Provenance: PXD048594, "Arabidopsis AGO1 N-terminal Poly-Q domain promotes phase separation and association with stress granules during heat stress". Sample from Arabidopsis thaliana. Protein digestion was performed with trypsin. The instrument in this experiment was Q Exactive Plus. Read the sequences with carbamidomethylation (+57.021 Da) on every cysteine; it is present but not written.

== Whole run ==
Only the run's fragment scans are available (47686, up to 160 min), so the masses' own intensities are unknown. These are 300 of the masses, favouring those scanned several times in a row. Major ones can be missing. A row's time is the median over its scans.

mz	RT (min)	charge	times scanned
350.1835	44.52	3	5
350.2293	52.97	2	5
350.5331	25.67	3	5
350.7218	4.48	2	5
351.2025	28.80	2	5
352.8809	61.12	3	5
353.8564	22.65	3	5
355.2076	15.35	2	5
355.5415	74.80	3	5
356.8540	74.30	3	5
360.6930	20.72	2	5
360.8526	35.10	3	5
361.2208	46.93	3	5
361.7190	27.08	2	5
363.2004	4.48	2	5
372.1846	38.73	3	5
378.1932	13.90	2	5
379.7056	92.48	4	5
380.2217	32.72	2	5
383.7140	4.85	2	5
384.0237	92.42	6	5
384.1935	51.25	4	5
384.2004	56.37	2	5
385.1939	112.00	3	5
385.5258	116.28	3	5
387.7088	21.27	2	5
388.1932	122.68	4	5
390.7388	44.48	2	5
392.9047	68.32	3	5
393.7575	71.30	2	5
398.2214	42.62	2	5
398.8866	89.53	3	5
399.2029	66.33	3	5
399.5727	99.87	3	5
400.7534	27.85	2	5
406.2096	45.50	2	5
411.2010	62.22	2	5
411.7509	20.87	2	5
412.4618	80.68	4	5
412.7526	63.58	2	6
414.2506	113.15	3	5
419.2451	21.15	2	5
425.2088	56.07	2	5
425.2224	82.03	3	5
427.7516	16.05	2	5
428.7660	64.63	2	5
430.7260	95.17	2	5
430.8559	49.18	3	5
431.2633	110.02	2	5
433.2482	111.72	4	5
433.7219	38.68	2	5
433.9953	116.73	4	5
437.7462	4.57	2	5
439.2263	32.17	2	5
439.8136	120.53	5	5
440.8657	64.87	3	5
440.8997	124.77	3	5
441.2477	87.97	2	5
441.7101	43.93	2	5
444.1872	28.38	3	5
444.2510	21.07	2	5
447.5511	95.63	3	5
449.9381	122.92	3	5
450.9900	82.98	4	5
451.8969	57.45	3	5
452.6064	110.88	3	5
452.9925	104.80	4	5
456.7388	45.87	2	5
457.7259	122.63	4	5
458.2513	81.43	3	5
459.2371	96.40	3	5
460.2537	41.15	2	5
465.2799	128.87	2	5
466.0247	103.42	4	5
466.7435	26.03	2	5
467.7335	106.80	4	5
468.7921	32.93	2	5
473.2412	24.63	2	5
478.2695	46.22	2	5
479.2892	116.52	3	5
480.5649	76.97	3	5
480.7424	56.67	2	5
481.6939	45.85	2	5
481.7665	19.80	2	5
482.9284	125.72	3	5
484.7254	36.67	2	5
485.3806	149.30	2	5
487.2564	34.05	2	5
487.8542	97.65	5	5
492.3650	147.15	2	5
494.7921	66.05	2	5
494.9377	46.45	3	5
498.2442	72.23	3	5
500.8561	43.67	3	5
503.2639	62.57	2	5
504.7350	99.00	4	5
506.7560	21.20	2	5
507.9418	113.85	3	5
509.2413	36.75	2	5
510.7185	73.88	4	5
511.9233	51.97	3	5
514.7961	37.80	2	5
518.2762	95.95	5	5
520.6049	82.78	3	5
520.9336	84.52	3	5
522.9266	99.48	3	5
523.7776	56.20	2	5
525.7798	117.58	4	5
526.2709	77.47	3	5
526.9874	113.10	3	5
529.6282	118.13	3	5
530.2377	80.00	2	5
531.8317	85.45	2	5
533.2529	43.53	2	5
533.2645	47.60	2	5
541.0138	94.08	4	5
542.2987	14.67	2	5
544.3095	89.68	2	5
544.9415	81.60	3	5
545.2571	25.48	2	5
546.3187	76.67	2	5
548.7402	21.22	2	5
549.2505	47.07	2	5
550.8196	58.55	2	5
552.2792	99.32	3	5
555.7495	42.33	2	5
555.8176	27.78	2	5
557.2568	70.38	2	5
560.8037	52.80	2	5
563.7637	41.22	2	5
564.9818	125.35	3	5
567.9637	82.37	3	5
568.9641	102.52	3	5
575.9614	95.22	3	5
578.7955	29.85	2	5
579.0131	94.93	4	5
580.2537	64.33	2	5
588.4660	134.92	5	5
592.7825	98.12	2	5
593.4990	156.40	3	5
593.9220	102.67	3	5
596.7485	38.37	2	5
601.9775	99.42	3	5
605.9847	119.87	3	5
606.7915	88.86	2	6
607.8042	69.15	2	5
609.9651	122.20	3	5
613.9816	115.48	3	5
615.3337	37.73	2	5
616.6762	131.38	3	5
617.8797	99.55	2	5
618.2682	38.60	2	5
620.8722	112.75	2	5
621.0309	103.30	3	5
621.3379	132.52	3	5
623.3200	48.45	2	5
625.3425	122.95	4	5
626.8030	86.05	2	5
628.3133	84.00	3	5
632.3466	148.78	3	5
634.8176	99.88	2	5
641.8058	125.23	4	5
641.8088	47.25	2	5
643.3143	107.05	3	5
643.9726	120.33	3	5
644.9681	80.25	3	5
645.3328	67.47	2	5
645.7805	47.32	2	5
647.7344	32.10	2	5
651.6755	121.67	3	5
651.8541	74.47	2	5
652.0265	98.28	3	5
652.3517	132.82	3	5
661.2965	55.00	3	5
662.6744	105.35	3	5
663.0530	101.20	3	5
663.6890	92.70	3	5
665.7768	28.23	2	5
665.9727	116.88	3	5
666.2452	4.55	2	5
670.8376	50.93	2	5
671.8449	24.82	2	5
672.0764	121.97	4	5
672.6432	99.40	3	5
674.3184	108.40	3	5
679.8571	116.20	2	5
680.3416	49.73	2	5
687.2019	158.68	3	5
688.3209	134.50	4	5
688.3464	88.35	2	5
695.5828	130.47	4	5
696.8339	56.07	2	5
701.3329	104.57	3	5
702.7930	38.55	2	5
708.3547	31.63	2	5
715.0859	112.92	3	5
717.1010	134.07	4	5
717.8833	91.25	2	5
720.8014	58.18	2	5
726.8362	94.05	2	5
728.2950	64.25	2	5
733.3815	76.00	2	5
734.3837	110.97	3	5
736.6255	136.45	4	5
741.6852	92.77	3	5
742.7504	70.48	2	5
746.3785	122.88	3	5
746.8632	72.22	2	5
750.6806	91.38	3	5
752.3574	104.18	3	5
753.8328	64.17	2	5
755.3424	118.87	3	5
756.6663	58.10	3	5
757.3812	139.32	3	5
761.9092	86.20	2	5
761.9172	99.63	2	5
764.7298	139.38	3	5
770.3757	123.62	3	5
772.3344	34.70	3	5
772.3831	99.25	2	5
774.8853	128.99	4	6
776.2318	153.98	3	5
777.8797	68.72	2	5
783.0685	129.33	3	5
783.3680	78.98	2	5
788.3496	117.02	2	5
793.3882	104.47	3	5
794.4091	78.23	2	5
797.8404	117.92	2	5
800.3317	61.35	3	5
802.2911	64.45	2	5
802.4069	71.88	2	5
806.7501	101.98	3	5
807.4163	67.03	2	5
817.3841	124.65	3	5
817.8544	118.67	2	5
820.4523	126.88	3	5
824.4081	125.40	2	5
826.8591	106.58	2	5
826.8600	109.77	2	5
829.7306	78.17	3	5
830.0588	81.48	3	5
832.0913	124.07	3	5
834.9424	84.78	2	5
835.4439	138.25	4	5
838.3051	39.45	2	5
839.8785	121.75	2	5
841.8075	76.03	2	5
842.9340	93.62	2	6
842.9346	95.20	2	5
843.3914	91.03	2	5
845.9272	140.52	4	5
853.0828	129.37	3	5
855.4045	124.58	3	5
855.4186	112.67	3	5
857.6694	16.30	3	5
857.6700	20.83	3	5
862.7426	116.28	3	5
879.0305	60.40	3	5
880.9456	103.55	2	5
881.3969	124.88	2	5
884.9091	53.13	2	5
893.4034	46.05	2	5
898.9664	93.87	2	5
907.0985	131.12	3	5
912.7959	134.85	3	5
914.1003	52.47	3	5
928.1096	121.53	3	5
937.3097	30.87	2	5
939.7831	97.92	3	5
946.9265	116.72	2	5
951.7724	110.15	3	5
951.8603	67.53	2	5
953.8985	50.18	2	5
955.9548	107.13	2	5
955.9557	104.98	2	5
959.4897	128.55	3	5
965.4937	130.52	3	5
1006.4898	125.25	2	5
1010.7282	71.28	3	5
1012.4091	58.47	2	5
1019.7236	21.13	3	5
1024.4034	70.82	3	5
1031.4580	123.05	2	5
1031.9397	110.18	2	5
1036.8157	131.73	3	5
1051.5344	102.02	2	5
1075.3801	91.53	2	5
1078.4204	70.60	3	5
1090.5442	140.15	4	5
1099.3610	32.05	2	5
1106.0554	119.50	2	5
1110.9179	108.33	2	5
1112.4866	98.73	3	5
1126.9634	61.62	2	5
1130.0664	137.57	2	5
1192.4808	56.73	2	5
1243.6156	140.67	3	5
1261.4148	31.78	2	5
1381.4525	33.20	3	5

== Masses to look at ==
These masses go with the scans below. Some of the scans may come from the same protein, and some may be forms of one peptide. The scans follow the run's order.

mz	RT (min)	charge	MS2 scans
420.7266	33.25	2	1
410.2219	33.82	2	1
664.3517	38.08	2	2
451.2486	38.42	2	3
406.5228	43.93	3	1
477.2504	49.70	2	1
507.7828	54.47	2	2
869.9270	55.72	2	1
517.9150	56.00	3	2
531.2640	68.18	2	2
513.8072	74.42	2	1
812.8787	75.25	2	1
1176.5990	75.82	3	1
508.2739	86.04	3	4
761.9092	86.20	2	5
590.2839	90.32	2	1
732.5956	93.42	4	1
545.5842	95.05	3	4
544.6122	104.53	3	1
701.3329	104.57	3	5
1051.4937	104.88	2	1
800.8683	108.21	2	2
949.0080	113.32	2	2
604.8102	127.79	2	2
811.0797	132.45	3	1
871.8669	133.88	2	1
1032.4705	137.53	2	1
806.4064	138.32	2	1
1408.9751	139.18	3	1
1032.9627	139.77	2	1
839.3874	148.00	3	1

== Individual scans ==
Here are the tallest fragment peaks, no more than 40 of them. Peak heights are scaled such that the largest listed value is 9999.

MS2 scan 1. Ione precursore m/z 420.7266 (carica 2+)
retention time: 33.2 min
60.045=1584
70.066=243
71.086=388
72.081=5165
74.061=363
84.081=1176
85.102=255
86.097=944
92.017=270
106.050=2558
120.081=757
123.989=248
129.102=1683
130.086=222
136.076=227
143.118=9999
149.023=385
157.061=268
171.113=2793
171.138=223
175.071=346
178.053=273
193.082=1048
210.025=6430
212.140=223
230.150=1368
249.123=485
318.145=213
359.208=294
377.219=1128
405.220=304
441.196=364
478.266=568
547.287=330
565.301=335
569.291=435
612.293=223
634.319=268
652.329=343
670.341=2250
Putative peptide: AVTKFTSS (confident)
Explained peaks:
106.05: y1
193.08: y2
441.20: y4
569.29: y5
670.34: y6
171.11: b2
175.07: y2-H2O
652.33: y6-H2O
143.12: a2
212.14: internal TK-H2O
230.15: internal TK
249.12: internal FT
359.21: internal TKF-H2O
377.22: internal TKF
478.27: internal TKFT
60.05: S immonium
72.08: V immonium
74.06: T immonium
84.08: K-NH3 immonium
120.08: F immonium

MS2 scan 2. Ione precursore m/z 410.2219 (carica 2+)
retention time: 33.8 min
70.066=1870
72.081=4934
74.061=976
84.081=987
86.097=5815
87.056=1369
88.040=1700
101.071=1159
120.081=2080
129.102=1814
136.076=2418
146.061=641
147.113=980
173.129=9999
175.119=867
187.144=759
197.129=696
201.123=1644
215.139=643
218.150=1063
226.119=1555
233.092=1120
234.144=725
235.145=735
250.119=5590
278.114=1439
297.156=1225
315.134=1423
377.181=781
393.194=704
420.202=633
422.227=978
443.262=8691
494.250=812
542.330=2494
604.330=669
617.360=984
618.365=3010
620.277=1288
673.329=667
Putative peptide: NYVPQAK (probable)
Explained peaks:
147.11: y1
218.15: y2
443.26: y4
542.33: y5
278.11: b2
377.18: b3
673.33: b6
129.10: y1-H2O
201.12: y2-NH3
87.06: a1
250.12: a2
197.13: internal VP
226.12: internal PQ
297.16: internal PQA
70.07: P immonium
72.08: V immonium
84.08: K-NH3 immonium
101.07: Q immonium
136.08: Y immonium

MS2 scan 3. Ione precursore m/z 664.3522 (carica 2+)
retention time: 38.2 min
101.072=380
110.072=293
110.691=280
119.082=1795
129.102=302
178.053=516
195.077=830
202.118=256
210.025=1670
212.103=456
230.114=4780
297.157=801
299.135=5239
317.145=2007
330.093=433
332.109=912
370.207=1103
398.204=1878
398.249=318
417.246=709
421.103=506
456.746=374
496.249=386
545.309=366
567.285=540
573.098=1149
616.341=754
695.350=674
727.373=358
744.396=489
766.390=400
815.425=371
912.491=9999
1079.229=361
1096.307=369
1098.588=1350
Putative peptide: TQSVPAQAQAQAK (confident)
Explained peaks:
417.25: y4
545.31: y5
616.34: y6
744.40: y7
912.49: y9
456.75: y9++
1098.59: y11
230.11: b2
317.15: b3
129.10: y1-H2O
727.37: y7-NH3
212.10: b2-H2O
299.14: b3-H2O
398.20: b4-H2O
202.12: a2
297.16: internal PAQ
496.25: internal PAQAQ
567.29: internal PAQAQA
101.07: Q immonium

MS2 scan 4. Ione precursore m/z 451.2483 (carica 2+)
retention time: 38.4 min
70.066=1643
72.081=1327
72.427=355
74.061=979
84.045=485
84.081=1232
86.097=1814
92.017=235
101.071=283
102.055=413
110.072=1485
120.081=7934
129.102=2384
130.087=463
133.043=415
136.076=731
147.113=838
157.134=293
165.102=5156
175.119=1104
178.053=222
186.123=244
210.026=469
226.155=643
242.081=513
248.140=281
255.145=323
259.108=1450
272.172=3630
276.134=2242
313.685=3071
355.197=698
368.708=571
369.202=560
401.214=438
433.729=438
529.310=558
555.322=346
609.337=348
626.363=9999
Putative peptide: FQPKEPR (confident)
Explained peaks:
175.12: y1
272.17: y2
401.21: y3
529.31: y4
626.36: y5
313.69: y5++
276.13: b2
255.15: y2-NH3
609.34: y5-NH3
368.71: y6-H2O++
369.20: y6-NH3++
259.11: b2-NH3
248.14: a2
226.16: internal PK
355.20: internal PKE
70.07: P immonium
84.05: E-H2O immonium
84.08: K-NH3 immonium
101.07: Q immonium
102.06: E immonium
120.08: F immonium

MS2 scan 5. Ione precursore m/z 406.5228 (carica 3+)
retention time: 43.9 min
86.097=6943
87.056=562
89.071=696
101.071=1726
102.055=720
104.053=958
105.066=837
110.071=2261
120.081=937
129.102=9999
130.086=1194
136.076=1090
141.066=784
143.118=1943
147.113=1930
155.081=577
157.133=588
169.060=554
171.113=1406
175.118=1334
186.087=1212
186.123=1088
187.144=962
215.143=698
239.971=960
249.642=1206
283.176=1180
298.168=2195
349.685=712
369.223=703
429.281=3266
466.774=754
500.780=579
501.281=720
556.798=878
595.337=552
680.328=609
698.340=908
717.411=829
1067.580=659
Putative peptide: NTEYDPHVSR (probable)
Explained peaks:
175.12: y1
249.64: y4++
595.34: y5
298.17: y5++
87.06: a1
102.06: E immonium
110.07: H immonium
136.08: Y immonium

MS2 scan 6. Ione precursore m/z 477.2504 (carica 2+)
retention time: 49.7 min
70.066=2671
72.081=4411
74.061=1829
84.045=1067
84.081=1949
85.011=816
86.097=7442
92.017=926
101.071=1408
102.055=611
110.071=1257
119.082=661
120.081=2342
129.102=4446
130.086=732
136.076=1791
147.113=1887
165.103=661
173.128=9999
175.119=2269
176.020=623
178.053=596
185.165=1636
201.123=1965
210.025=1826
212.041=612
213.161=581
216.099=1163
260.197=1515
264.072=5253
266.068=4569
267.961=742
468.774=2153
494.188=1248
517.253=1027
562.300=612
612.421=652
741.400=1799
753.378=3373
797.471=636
Putative peptide: TVTNYDIK (probable)
Explained peaks:
147.11: y1
260.20: y2
753.38: y6
201.12: b2
129.10: y1-H2O
130.09: y1-NH3
74.06: a1
173.13: a2
216.10: internal TN
494.19: internal TNYD
72.08: V immonium
84.08: K-NH3 immonium
86.10: L/I immonium
136.08: Y immonium

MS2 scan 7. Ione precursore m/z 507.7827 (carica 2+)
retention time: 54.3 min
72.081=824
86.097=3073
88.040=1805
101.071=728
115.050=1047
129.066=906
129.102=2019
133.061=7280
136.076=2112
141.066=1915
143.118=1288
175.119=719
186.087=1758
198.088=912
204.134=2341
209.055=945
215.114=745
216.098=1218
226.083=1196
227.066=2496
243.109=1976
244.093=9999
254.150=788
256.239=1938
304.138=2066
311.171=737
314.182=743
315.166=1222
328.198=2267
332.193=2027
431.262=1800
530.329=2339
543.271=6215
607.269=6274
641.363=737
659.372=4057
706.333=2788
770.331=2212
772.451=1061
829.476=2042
Putative peptide: GGAGLEVVQGK (confident)
Explained peaks:
204.13: y2
332.19: y3
431.26: y4
530.33: y5
659.37: y6
772.45: y7
829.48: y8
115.05: b2
186.09: b3
243.11: b4
129.10: y1-H2O
314.18: y3-H2O
315.17: y3-NH3
641.36: y6-H2O
215.11: a4
72.08: V immonium
86.10: L/I immonium
101.07: Q immonium

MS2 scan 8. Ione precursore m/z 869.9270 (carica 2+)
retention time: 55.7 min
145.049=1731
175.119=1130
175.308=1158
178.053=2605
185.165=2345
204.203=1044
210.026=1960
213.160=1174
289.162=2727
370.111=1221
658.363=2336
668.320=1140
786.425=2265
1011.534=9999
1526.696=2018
Putative peptide: VLGNDNDPQQQQINR (probable)
Explained peaks:
175.12: y1
289.16: y2
658.36: y5
786.43: y6
1011.53: y8
1526.70: y13
213.16: b2
185.17: a2

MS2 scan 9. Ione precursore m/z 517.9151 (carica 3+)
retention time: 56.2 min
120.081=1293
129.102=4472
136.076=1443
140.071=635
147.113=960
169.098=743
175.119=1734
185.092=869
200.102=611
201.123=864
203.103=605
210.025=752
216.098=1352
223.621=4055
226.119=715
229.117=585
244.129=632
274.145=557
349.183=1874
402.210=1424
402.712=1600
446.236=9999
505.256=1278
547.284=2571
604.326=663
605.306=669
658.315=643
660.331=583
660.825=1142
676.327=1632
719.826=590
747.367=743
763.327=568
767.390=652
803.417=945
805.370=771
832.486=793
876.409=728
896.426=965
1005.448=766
Putative peptide: LDKFGGEEETPSSR (confident)
Explained peaks:
175.12: y1
349.18: y3
446.24: y4
223.62: y4++
547.28: y5
274.15: y5++
676.33: y6
805.37: y7
719.83: y13++
229.12: b2
747.37: b7
876.41: b8
1005.45: b9
658.32: y6-H2O
244.13: b4-NH3++
201.12: a2
185.09: internal PS
120.08: F immonium
Further peaks fit a co-eluting peptide: SQQGAGKEYVCVAR/3 at m/z 518.25, with b2 216.10, y4 505.26, y5 604.33, y6 767.39, y7 896.43

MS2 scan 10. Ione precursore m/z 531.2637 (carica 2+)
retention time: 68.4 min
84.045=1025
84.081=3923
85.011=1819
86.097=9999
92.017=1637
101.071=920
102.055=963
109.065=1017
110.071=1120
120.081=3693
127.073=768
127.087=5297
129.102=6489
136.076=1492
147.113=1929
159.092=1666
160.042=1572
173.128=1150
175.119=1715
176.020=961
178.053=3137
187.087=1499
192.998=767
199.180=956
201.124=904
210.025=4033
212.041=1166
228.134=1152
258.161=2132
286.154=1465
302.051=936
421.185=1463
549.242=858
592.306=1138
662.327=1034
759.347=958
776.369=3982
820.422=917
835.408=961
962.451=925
Putative peptide: VWNLQNCK (confident)
Explained peaks:
147.11: y1
421.19: y3
549.24: y4
662.33: y5
776.37: y6
962.45: y7
286.15: b2
129.10: y1-H2O
759.35: y6-NH3
258.16: a2
84.05: Q-NH3 immonium
84.08: K-NH3 immonium
86.10: L/I immonium
101.07: Q immonium
159.09: W immonium

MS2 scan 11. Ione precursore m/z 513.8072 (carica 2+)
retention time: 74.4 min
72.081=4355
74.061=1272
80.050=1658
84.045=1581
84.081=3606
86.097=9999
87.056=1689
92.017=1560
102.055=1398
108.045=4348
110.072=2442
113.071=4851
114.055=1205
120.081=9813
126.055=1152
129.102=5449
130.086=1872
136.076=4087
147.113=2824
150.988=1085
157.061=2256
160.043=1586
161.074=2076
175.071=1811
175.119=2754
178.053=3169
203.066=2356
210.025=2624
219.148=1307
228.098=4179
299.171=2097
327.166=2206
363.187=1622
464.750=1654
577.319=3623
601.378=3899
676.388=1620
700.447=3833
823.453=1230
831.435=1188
Putative peptide: [Acetyl]-ANVVGQLKR (confident)
Explained peaks:
175.12: y1
601.38: y5
700.45: y6
114.06: b1
228.10: b2
327.17: b3
299.17: a3
72.08: V immonium
84.05: Q-NH3 immonium
84.08: K-NH3 immonium
86.10: L/I immonium
87.06: N immonium
Further peaks fit a co-eluting peptide: SDFVTLSEK/2 at m/z 513.26, with y1 147.11, b2 203.07, y3 363.19, y5 577.32, y6 676.39, y7 823.45

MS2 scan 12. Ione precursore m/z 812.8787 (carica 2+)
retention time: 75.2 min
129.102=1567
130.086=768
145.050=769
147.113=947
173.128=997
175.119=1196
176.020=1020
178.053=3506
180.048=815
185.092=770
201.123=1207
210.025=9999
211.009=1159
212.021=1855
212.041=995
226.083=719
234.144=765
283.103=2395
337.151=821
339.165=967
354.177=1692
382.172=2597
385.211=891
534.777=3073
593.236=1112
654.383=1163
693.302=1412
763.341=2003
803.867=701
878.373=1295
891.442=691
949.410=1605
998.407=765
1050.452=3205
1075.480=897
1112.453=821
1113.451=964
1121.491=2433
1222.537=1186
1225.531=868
Putative peptide: SLTTTATADGIEECR (confident)
Explained peaks:
175.12: y1
593.24: y4
763.34: y6
878.37: y7
949.41: y8
1050.45: y9
1121.49: y10
1222.54: y11
201.12: b2
385.21: b4-H2O
173.13: a2
803.87: p-H2O++

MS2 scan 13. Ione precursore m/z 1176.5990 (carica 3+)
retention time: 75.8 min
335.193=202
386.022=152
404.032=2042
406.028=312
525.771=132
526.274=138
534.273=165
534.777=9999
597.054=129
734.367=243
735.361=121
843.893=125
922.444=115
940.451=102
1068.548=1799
Putative peptide: unknown

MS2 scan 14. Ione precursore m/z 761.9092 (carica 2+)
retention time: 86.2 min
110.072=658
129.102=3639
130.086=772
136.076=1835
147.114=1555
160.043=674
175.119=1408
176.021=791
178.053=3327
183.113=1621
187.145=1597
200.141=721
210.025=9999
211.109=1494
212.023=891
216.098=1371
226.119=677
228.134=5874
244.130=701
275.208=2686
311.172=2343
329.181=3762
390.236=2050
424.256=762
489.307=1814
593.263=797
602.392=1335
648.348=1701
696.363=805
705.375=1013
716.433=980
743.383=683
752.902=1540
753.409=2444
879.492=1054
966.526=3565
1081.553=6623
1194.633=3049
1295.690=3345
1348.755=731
Putative peptide: LNTLDSYNIVDKK (confident)
Explained peaks:
147.11: y1
275.21: y2
390.24: y3
489.31: y4
602.39: y5
716.43: y6
879.49: y7
966.53: y8
1081.55: y9
1194.63: y10
1295.69: y11
648.35: y11++
705.38: y12++
228.13: b2
329.18: b3
129.10: y1-H2O
130.09: y1-NH3
696.36: y12-H2O++
211.11: b2-NH3
311.17: b3-H2O
424.26: b4-H2O
200.14: a2
752.90: p-H2O++
753.41: p-NH3++
216.10: internal NT
244.13: internal DK
136.08: Y immonium

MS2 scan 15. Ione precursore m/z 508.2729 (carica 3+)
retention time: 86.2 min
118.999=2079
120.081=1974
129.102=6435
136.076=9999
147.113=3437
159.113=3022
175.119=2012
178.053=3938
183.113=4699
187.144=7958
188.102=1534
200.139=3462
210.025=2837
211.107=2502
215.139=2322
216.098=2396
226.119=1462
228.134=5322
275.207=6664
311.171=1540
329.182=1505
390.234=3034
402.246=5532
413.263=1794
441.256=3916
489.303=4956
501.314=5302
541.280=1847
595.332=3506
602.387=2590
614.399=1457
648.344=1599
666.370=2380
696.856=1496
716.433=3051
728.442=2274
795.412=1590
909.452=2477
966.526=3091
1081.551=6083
Same neutral mass as scan 14, in a different charge state and at about the same time. Recurring here: that scan's y2, y3, y4, y5, y6, y8, y9 and y11++.
Putative peptide: LNTLDSYNIVDKK (confident)
Explained peaks:
147.11: y1
275.21: y2
390.23: y3
489.30: y4
602.39: y5
716.43: y6
966.53: y8
1081.55: y9
541.28: y9++
648.34: y11++
228.13: b2
329.18: b3
129.10: y1-H2O
696.86: y12-NH3++
211.11: b2-NH3
311.17: b3-H2O
200.14: a2
187.14: internal TL-CO
188.10: internal NT-CO
215.14: internal TL
216.10: internal NT
136.08: Y immonium

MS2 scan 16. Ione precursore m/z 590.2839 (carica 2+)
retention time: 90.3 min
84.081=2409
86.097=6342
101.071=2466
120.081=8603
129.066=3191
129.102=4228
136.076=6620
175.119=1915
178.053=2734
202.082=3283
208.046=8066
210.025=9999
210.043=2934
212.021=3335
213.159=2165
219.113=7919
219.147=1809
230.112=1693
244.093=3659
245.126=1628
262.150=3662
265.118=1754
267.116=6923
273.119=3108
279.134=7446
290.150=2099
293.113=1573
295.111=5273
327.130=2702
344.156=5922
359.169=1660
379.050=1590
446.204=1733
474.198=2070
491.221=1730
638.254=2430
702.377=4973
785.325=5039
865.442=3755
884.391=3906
Putative peptide: GADAYIDDIAR (possible); GADAYIDEIGR (unlikely)
Different peptides fit this precursor.
Explained peaks (first sequence):
175.12: y1
702.38: y6
865.44: y7
129.07: b2
244.09: b3
101.07: a2
86.10: L/I immonium
136.08: Y immonium

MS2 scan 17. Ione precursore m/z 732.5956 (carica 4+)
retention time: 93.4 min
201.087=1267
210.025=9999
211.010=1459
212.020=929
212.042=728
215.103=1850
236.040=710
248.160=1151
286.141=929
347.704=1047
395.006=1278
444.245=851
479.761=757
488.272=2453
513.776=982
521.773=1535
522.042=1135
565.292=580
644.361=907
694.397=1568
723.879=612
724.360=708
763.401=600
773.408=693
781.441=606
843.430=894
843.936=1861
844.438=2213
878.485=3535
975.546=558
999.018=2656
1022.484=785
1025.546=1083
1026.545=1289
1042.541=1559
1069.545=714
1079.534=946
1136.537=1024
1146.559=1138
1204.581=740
Putative peptide: VDASGPEDCPEEGRLPDAGPPSPATHLR (probable)
Explained peaks:
694.40: y6
347.70: y6++
781.44: y7
878.49: y8
975.55: y9
488.27: y9++
999.02: y19++
1136.54: y21++
215.10: b2
286.14: b3
479.76: y9-NH3++
Further peaks fit a co-eluting peptide: AQELEKELQSPTAESLPAEK/3 at m/z 733.38, with y4 444.25, y6 644.36, y7 773.41, y8 844.44, y10 1042.54

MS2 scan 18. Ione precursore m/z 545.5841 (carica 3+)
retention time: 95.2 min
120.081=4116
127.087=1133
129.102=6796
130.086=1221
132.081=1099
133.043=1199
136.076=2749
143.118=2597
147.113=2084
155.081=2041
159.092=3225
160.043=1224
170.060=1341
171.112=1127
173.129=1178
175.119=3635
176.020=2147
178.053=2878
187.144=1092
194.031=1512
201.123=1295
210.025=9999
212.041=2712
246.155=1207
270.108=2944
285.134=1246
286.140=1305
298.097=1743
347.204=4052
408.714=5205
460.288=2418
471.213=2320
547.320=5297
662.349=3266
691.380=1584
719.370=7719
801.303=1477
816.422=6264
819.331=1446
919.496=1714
Putative peptide: WFHCSTPGDSLTAR (confident)
Explained peaks:
175.12: y1
246.16: y2
347.20: y3
460.29: y4
547.32: y5
662.35: y6
719.37: y7
816.42: y8
408.71: y8++
471.21: b3
819.33: b6
127.09: internal PG-CO
155.08: internal PG
173.13: internal SL-CO
201.12: internal SL
270.11: internal PGD
285.13: internal FH
286.14: internal STP
298.10: internal HC
120.08: F immonium
133.04: C(cam) immonium
159.09: W immonium

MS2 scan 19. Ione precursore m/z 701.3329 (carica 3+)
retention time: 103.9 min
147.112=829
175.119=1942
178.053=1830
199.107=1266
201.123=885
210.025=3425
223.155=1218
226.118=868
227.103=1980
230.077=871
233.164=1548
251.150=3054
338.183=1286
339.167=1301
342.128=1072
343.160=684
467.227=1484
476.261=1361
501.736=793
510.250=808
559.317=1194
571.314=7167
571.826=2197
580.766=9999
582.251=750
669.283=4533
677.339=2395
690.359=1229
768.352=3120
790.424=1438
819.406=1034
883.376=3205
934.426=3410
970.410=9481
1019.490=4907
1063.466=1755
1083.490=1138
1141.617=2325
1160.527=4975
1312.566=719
Putative peptide: HLPQSNLNDISDVSDEYR (confident)
Explained peaks:
175.12: y1
338.18: y2
467.23: y3
582.25: y4
669.28: y5
768.35: y6
883.38: y7
970.41: y8
1083.49: y9
1312.57: y11
251.15: b2
476.26: b4
677.34: b6
790.42: b7
1019.49: b9
510.25: b9++
501.74: b9-NH3++
223.16: a2
201.12: internal IS
226.12: internal PQ
230.08: internal ND
343.16: internal LND
Further peaks fit a co-eluting peptide: AGLPEDEMAALER/2 at m/z 701.34, with y5 559.32, y6 690.36, y7 819.41, y8 934.43, y9 1063.47, y10 1160.53

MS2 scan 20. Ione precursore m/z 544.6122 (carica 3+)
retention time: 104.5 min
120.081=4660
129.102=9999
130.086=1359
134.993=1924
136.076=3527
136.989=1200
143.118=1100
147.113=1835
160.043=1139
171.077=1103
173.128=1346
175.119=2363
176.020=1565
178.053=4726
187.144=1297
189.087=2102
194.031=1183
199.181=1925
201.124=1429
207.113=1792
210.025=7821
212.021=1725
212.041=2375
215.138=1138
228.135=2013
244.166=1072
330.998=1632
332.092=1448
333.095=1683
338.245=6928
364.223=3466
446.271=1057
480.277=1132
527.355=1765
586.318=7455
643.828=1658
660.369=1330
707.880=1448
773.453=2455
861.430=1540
Putative peptide: SEKDPDRILEICR picked at isotope +1 (probable)
Explained peaks:
175.12: y1
480.28: y7++
586.32: y9++
643.83: y10++
707.88: y11++
189.09: a2

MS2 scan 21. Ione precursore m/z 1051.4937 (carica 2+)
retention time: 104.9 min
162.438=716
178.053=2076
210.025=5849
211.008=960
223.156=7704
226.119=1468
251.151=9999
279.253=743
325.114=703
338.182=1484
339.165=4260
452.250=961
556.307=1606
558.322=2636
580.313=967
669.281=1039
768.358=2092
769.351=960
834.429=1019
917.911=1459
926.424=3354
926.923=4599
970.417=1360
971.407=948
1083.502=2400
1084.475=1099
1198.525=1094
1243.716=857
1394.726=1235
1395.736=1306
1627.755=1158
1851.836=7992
Same neutral mass as scan 19, at another charge. The peaks in common include scan 19's b2, y2, y5, y6, y8 and y9.
Putative peptide: HLPQSNLNDISDVSDEYR (probable)
Explained peaks:
338.18: y2
669.28: y5
768.36: y6
970.42: y8
1083.50: y9
1198.53: y10
1851.84: y16
926.42: y16++
251.15: b2
917.91: y16-NH3++
223.16: a2
226.12: internal PQ
926.92: y16++ M+1

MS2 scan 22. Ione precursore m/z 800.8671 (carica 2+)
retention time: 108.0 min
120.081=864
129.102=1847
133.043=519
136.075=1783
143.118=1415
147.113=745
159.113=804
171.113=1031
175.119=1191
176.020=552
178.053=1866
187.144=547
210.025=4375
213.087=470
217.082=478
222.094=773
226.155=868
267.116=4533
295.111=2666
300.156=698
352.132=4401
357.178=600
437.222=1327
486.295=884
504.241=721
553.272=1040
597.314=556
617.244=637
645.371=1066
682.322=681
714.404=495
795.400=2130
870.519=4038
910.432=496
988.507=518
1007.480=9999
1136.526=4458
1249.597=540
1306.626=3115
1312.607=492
Putative peptide: MYGIEPDLETYNR (confident)
Explained peaks:
175.12: y1
553.27: y4
682.32: y5
795.40: y6
910.43: y7
1007.48: y8
504.24: y8++
1136.53: y9
1249.60: y10
1306.63: y11
295.11: b2
352.13: b3
267.12: a2
143.12: internal GI-CO
171.11: internal GI
213.09: internal PD
300.16: internal GIE
136.08: Y immonium

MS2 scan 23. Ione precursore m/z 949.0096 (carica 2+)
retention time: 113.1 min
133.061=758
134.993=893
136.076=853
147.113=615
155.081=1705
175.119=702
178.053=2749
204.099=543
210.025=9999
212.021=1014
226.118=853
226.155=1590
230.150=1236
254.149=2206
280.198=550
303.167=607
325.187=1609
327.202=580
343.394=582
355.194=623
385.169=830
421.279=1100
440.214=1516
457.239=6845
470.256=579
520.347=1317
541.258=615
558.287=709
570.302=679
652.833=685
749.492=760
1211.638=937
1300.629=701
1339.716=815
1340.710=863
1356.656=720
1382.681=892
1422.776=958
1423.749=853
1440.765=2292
Putative peptide: TKPPLIVSETLCTPGVAN (probable)
Explained peaks:
133.06: y1
204.10: y2
303.17: y3
457.24: y5
558.29: y6
230.15: b2
327.20: b3
749.49: b7
1339.72: b12
1440.77: b13
440.21: y5-NH3
541.26: y6-NH3
1422.78: b13-H2O
1423.75: b13-NH3
254.15: internal PGV
325.19: internal PGVA
355.19: internal TPGV
421.28: internal PPLI
520.35: internal PPLIV
1340.71: b12 M+1

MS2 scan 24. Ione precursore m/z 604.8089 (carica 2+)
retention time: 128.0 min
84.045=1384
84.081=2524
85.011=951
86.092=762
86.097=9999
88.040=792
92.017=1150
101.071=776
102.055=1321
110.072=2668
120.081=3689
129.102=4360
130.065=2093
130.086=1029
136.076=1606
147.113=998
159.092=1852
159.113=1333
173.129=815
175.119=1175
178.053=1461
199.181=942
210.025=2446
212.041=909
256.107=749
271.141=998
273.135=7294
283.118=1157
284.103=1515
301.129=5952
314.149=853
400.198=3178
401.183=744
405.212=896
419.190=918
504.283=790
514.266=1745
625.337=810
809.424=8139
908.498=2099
Putative peptide: NWVPSFSIMK (probable)
Explained peaks:
147.11: y1
625.34: y5
809.42: y7
405.21: y7++
908.50: y8
301.13: b2
400.20: b3
129.10: y1-H2O
130.09: y1-NH3
283.12: b2-H2O
284.10: b2-NH3
273.14: a2
419.19: internal PSFS
84.08: K-NH3 immonium
86.10: L/I immonium
120.08: F immonium
159.09: W immonium

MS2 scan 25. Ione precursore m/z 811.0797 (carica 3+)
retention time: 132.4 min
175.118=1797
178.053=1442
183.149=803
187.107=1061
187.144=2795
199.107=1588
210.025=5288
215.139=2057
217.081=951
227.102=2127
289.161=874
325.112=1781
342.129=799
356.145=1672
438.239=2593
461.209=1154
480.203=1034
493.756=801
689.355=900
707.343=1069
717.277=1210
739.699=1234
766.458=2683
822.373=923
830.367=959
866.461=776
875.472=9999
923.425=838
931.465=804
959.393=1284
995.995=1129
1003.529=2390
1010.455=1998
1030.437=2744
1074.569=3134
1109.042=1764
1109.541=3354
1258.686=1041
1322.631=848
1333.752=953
Putative peptide: LTPEEMTELEAIAQPGFVKGDR (probable)
Explained peaks:
175.12: y1
875.47: y8
438.24: y8++
1003.53: y9
1074.57: y10
1258.69: y12
996.00: y18++
707.34: y19+++
1109.04: y20++
739.70: y20+++
215.14: b2
493.76: y9-NH3++
187.14: a2
199.11: internal TP
227.10: internal PE
356.15: internal PEE
717.28: internal PEEMTE
1109.54: y20++ M+1

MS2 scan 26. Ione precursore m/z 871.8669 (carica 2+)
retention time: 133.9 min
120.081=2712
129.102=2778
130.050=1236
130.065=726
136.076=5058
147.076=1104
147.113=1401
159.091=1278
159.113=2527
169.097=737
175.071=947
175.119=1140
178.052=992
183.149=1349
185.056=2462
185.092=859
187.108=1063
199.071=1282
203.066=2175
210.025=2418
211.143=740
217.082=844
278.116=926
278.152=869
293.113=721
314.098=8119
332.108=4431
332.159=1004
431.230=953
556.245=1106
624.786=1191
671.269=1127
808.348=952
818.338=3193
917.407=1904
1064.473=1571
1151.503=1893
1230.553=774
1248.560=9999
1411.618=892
Putative peptide: DSEYPSFVFDDYMK (confident)
Explained peaks:
147.11: y1
278.15: y2
556.25: y4
671.27: y5
818.34: y6
917.41: y7
1064.47: y8
1151.50: y9
1248.56: y10
624.79: y10++
1411.62: y11
203.07: b2
332.11: b3
129.10: y1-H2O
1230.55: y10-H2O
185.06: b2-H2O
314.10: b3-H2O
175.07: a2
185.09: internal PS
199.07: internal SE-H2O
217.08: internal SE
293.11: internal EY
332.16: internal PSF
431.23: internal PSFV
120.08: F immonium
136.08: Y immonium

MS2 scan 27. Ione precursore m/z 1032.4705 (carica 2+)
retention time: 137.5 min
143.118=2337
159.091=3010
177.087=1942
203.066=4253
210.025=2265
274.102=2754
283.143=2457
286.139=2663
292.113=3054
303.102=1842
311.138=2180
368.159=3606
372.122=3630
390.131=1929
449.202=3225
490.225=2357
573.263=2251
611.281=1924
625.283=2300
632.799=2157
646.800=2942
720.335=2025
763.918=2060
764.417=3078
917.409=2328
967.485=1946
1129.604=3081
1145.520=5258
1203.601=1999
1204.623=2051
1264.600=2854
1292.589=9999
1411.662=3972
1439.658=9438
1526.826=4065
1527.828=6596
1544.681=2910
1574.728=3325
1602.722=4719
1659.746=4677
Putative peptide: APTNDRFDDLFFYGIDSA (probable)
Explained peaks:
177.09: y2
292.11: y3
625.28: y6
917.41: b8
1145.52: b10
573.26: b10++
1292.59: b11
646.80: b11++
1439.66: b12
720.34: b12++
1602.72: b13
1659.75: b14
274.10: y3-H2O
1264.60: a11
1411.66: a12
1574.73: a13
203.07: internal DS
283.14: internal FY-CO
286.14: internal GID
311.14: internal FY
368.16: internal FYG
449.20: internal YGID

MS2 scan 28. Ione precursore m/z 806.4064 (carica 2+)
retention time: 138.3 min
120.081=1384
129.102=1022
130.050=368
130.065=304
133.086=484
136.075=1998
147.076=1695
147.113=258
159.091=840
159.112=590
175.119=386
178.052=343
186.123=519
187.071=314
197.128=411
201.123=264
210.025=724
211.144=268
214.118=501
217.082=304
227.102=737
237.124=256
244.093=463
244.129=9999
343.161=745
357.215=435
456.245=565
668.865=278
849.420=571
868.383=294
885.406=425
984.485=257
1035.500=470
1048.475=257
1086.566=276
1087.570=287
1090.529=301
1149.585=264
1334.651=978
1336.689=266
Putative peptide: NVELWNEVEAALPQ (confident)
Explained peaks:
147.08: y1
244.13: y2
357.22: y3
214.12: b2
343.16: b3
456.25: b4
885.41: b7
984.49: b8
130.05: y1-NH3
227.10: y2-NH3
868.38: b7-NH3
186.12: a2
211.14: internal LP
244.09: internal NE
159.09: W immonium

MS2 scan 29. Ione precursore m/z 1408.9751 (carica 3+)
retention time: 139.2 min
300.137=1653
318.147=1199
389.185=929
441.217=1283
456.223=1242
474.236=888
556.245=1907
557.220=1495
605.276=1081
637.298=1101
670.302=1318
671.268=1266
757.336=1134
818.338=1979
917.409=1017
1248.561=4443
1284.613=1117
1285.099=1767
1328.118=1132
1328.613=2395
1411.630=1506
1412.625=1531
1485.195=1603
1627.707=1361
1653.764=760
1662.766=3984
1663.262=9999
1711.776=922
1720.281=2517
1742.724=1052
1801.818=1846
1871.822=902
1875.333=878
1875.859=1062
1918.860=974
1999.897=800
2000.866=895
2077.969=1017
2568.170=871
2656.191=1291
Relative to scan 26, the neutral mass is about 2482.18 Da heavier. Recurring here: scan 26's y4, y5, y6, y7, y10 and y11.
Putative peptide: MSVASFYN[Deamidated]PGSDAEISPATSLVEKDSEYPSFVFDDYMK (probable)
Explained peaks:
441.22: y3
556.25: y4
671.27: y5
818.34: y6
917.41: y7
1248.56: y10
1411.63: y11
1627.71: y13
1742.72: y14
1999.90: y16
2568.17: y22
1284.61: y22++
1328.12: y23++
1662.77: y30++
1720.28: y31++
1801.82: y32++
1875.33: y33++
1918.86: y34++
318.15: b3
389.19: b4
1653.76: y30-H2O++
1711.78: y31-NH3++
300.14: b3-H2O
605.28: b6-H2O
557.22: internal PGSDAE
1328.61: y23++ M+1
1412.63: y11 M+1
1663.26: y30++ M+1

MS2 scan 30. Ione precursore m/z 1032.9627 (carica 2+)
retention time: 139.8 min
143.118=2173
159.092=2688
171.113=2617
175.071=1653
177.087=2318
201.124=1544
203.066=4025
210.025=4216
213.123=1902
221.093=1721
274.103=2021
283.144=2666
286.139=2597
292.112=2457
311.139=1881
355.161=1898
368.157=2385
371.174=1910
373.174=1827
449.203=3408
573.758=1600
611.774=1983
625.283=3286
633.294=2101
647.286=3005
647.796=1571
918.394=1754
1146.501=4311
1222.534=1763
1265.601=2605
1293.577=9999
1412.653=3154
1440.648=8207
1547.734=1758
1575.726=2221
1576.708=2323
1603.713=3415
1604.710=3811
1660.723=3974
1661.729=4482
Against scan 27, this peptide measures about 0.98 Da heavier. Shared peaks include scan 27's y2, y3 and y6. Shifted by that mass, divided by the ion's charge: that scan's b8 to 918.39, b10 to 1146.50, b10++ to 573.76, b11 to 1293.58, b11++ to 647.29.
Putative peptide: APTN[Deamidated]DRFDDLFFYGIDSA (likely)
Explained peaks:
177.09: y2
292.11: y3
625.28: y6
918.39: b8
1146.50: b10
573.76: b10++
1293.58: b11
647.29: b11++
1440.65: b12
1603.71: b13
1660.72: b14
274.10: y3-H2O
1547.73: y13-H2O
1412.65: a12
143.12: internal GI-CO
171.11: internal GI
175.07: internal DS-CO
203.07: internal DS
221.09: internal YG
283.14: internal FY-CO
286.14: internal GID
311.14: internal FY
373.17: internal GIDS
449.20: internal YGID
1604.71: b13 M+1
1661.73: b14 M+1

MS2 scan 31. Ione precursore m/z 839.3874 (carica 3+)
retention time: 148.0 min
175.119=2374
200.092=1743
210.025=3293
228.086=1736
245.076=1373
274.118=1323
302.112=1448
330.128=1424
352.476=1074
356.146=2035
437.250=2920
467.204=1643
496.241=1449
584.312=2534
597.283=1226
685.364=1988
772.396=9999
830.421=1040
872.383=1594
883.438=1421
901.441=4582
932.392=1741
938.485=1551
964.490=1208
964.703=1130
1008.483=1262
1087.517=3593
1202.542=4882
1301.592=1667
Putative peptide: GLDNLETEVEDVDWESTFYVR (confident)
Explained peaks:
175.12: y1
437.25: y3
584.31: y4
685.36: y5
772.40: y6
901.44: y7
1087.52: y8
1202.54: y9
1301.59: y10
872.38: b8
883.44: y7-H2O
496.24: b5-NH3
245.08: internal ED
274.12: internal DW-CO
302.11: internal DW
330.13: internal DVD

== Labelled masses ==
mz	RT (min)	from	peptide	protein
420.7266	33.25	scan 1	AVTKFTSS	At2g28720 (or a close relative)
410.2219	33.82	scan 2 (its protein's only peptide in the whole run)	NYVPQAK	Coiled-coil domain-containing protein 12 (A0A384KZN9) (rests on one peptide)
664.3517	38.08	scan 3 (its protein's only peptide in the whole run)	TQSVPAQAQAQAK	STIPL1 (rests on one peptide)
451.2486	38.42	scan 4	FQPKEPR	ACO2
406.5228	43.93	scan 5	NTEYDPHVSR	HIPP25
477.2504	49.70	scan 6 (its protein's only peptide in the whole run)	TVTNYDIK	AGP30 (rests on one peptide)
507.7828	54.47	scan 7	GGAGLEVVQGK	NSP1 (or a close relative)
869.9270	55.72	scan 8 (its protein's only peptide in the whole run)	VLGNDNDPQQQQINR	BLH10 (rests on one peptide)
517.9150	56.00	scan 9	LDKFGGEEETPSSR	NSP1 (or a close relative)
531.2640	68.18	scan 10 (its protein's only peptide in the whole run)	VWNLQNCK	RACK1B (or a close relative) (rests on one peptide)
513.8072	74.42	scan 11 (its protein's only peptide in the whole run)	[Acetyl]-ANVVGQLKR	Uncharacterized protein At2g31800 (Q9SKC0) (rests on one peptide)
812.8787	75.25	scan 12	SLTTTATADGIEECR	ACX1
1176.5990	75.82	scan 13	unassigned	-
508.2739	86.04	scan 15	LNTLDSYNIVDKK	NSP1 (or a close relative)
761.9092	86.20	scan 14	LNTLDSYNIVDKK	NSP1 (or a close relative)
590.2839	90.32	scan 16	GADAYIDDIAR (only a guess)	-
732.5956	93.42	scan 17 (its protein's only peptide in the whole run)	VDASGPEDCPEEGRLPDAGPPSPATHLR	APXS (rests on one peptide)
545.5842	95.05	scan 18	WFHCSTPGDSLTAR	NSP1 (or a close relative)
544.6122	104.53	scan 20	SEKDPDRILEICR picked at isotope +1	PPR336
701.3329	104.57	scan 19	HLPQSNLNDISDVSDEYR	ACO2
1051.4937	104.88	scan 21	HLPQSNLNDISDVSDEYR	ACO2
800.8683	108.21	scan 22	MYGIEPDLETYNR	PPR336 (or a close relative)
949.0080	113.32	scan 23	TKPPLIVSETLCTPGVAN	At4g36700
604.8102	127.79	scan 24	NWVPSFSIMK	PPR336
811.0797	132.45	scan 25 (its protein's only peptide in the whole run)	LTPEEMTELEAIAQPGFVKGDR	At1g60710 (rests on one peptide)
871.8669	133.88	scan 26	DSEYPSFVFDDYMK	ACO2
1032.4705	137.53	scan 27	APTNDRFDDLFFYGIDSA	NSP1 (or a close relative)
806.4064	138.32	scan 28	NVELWNEVEAALPQ	PPR336
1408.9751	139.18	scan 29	MSVASFYN[Deamidated]PGSDAEISPATSLVEKDSEYPSFVFDDYMK	ACO2
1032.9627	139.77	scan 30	APTN[Deamidated]DRFDDLFFYGIDSA (uncertain)	NSP1 (or a close relative), if the peptide is right
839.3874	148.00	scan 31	GLDNLETEVEDVDWESTFYVR	ACO2

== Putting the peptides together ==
- Scans 4, 19, 21, 26, 29 and 31: 5 peptides of 1-aminocyclopropane-1-carboxylate oxidase 2 (ACO2, Q41931). These scans cover residues 76-114, 248-285 and 292-298 of its 320 residues.
- Scans 7, 9, 14, 15, 18 and 27: 5 peptides of Thiohydroximate-O-sulfate sulfur/sulfate-lyase (nitrile-forming) NSP1 (NSP1, Q9SDM9). These scans cover residues 293-330, 417-430 and 453-470 of its 470 residues. Each could also come from a close relative. Scan 30 may belong here too.
- Scans 20, 22, 24 and 28: 4 peptides of Small ribosomal subunit protein mS86 (rPPR1) (PPR336, Q8LE47). These scans cover residues 56-68, 180-192, 357-366 and 395-408 of its 408 residues. 1 of the peptides could also come from a close relative.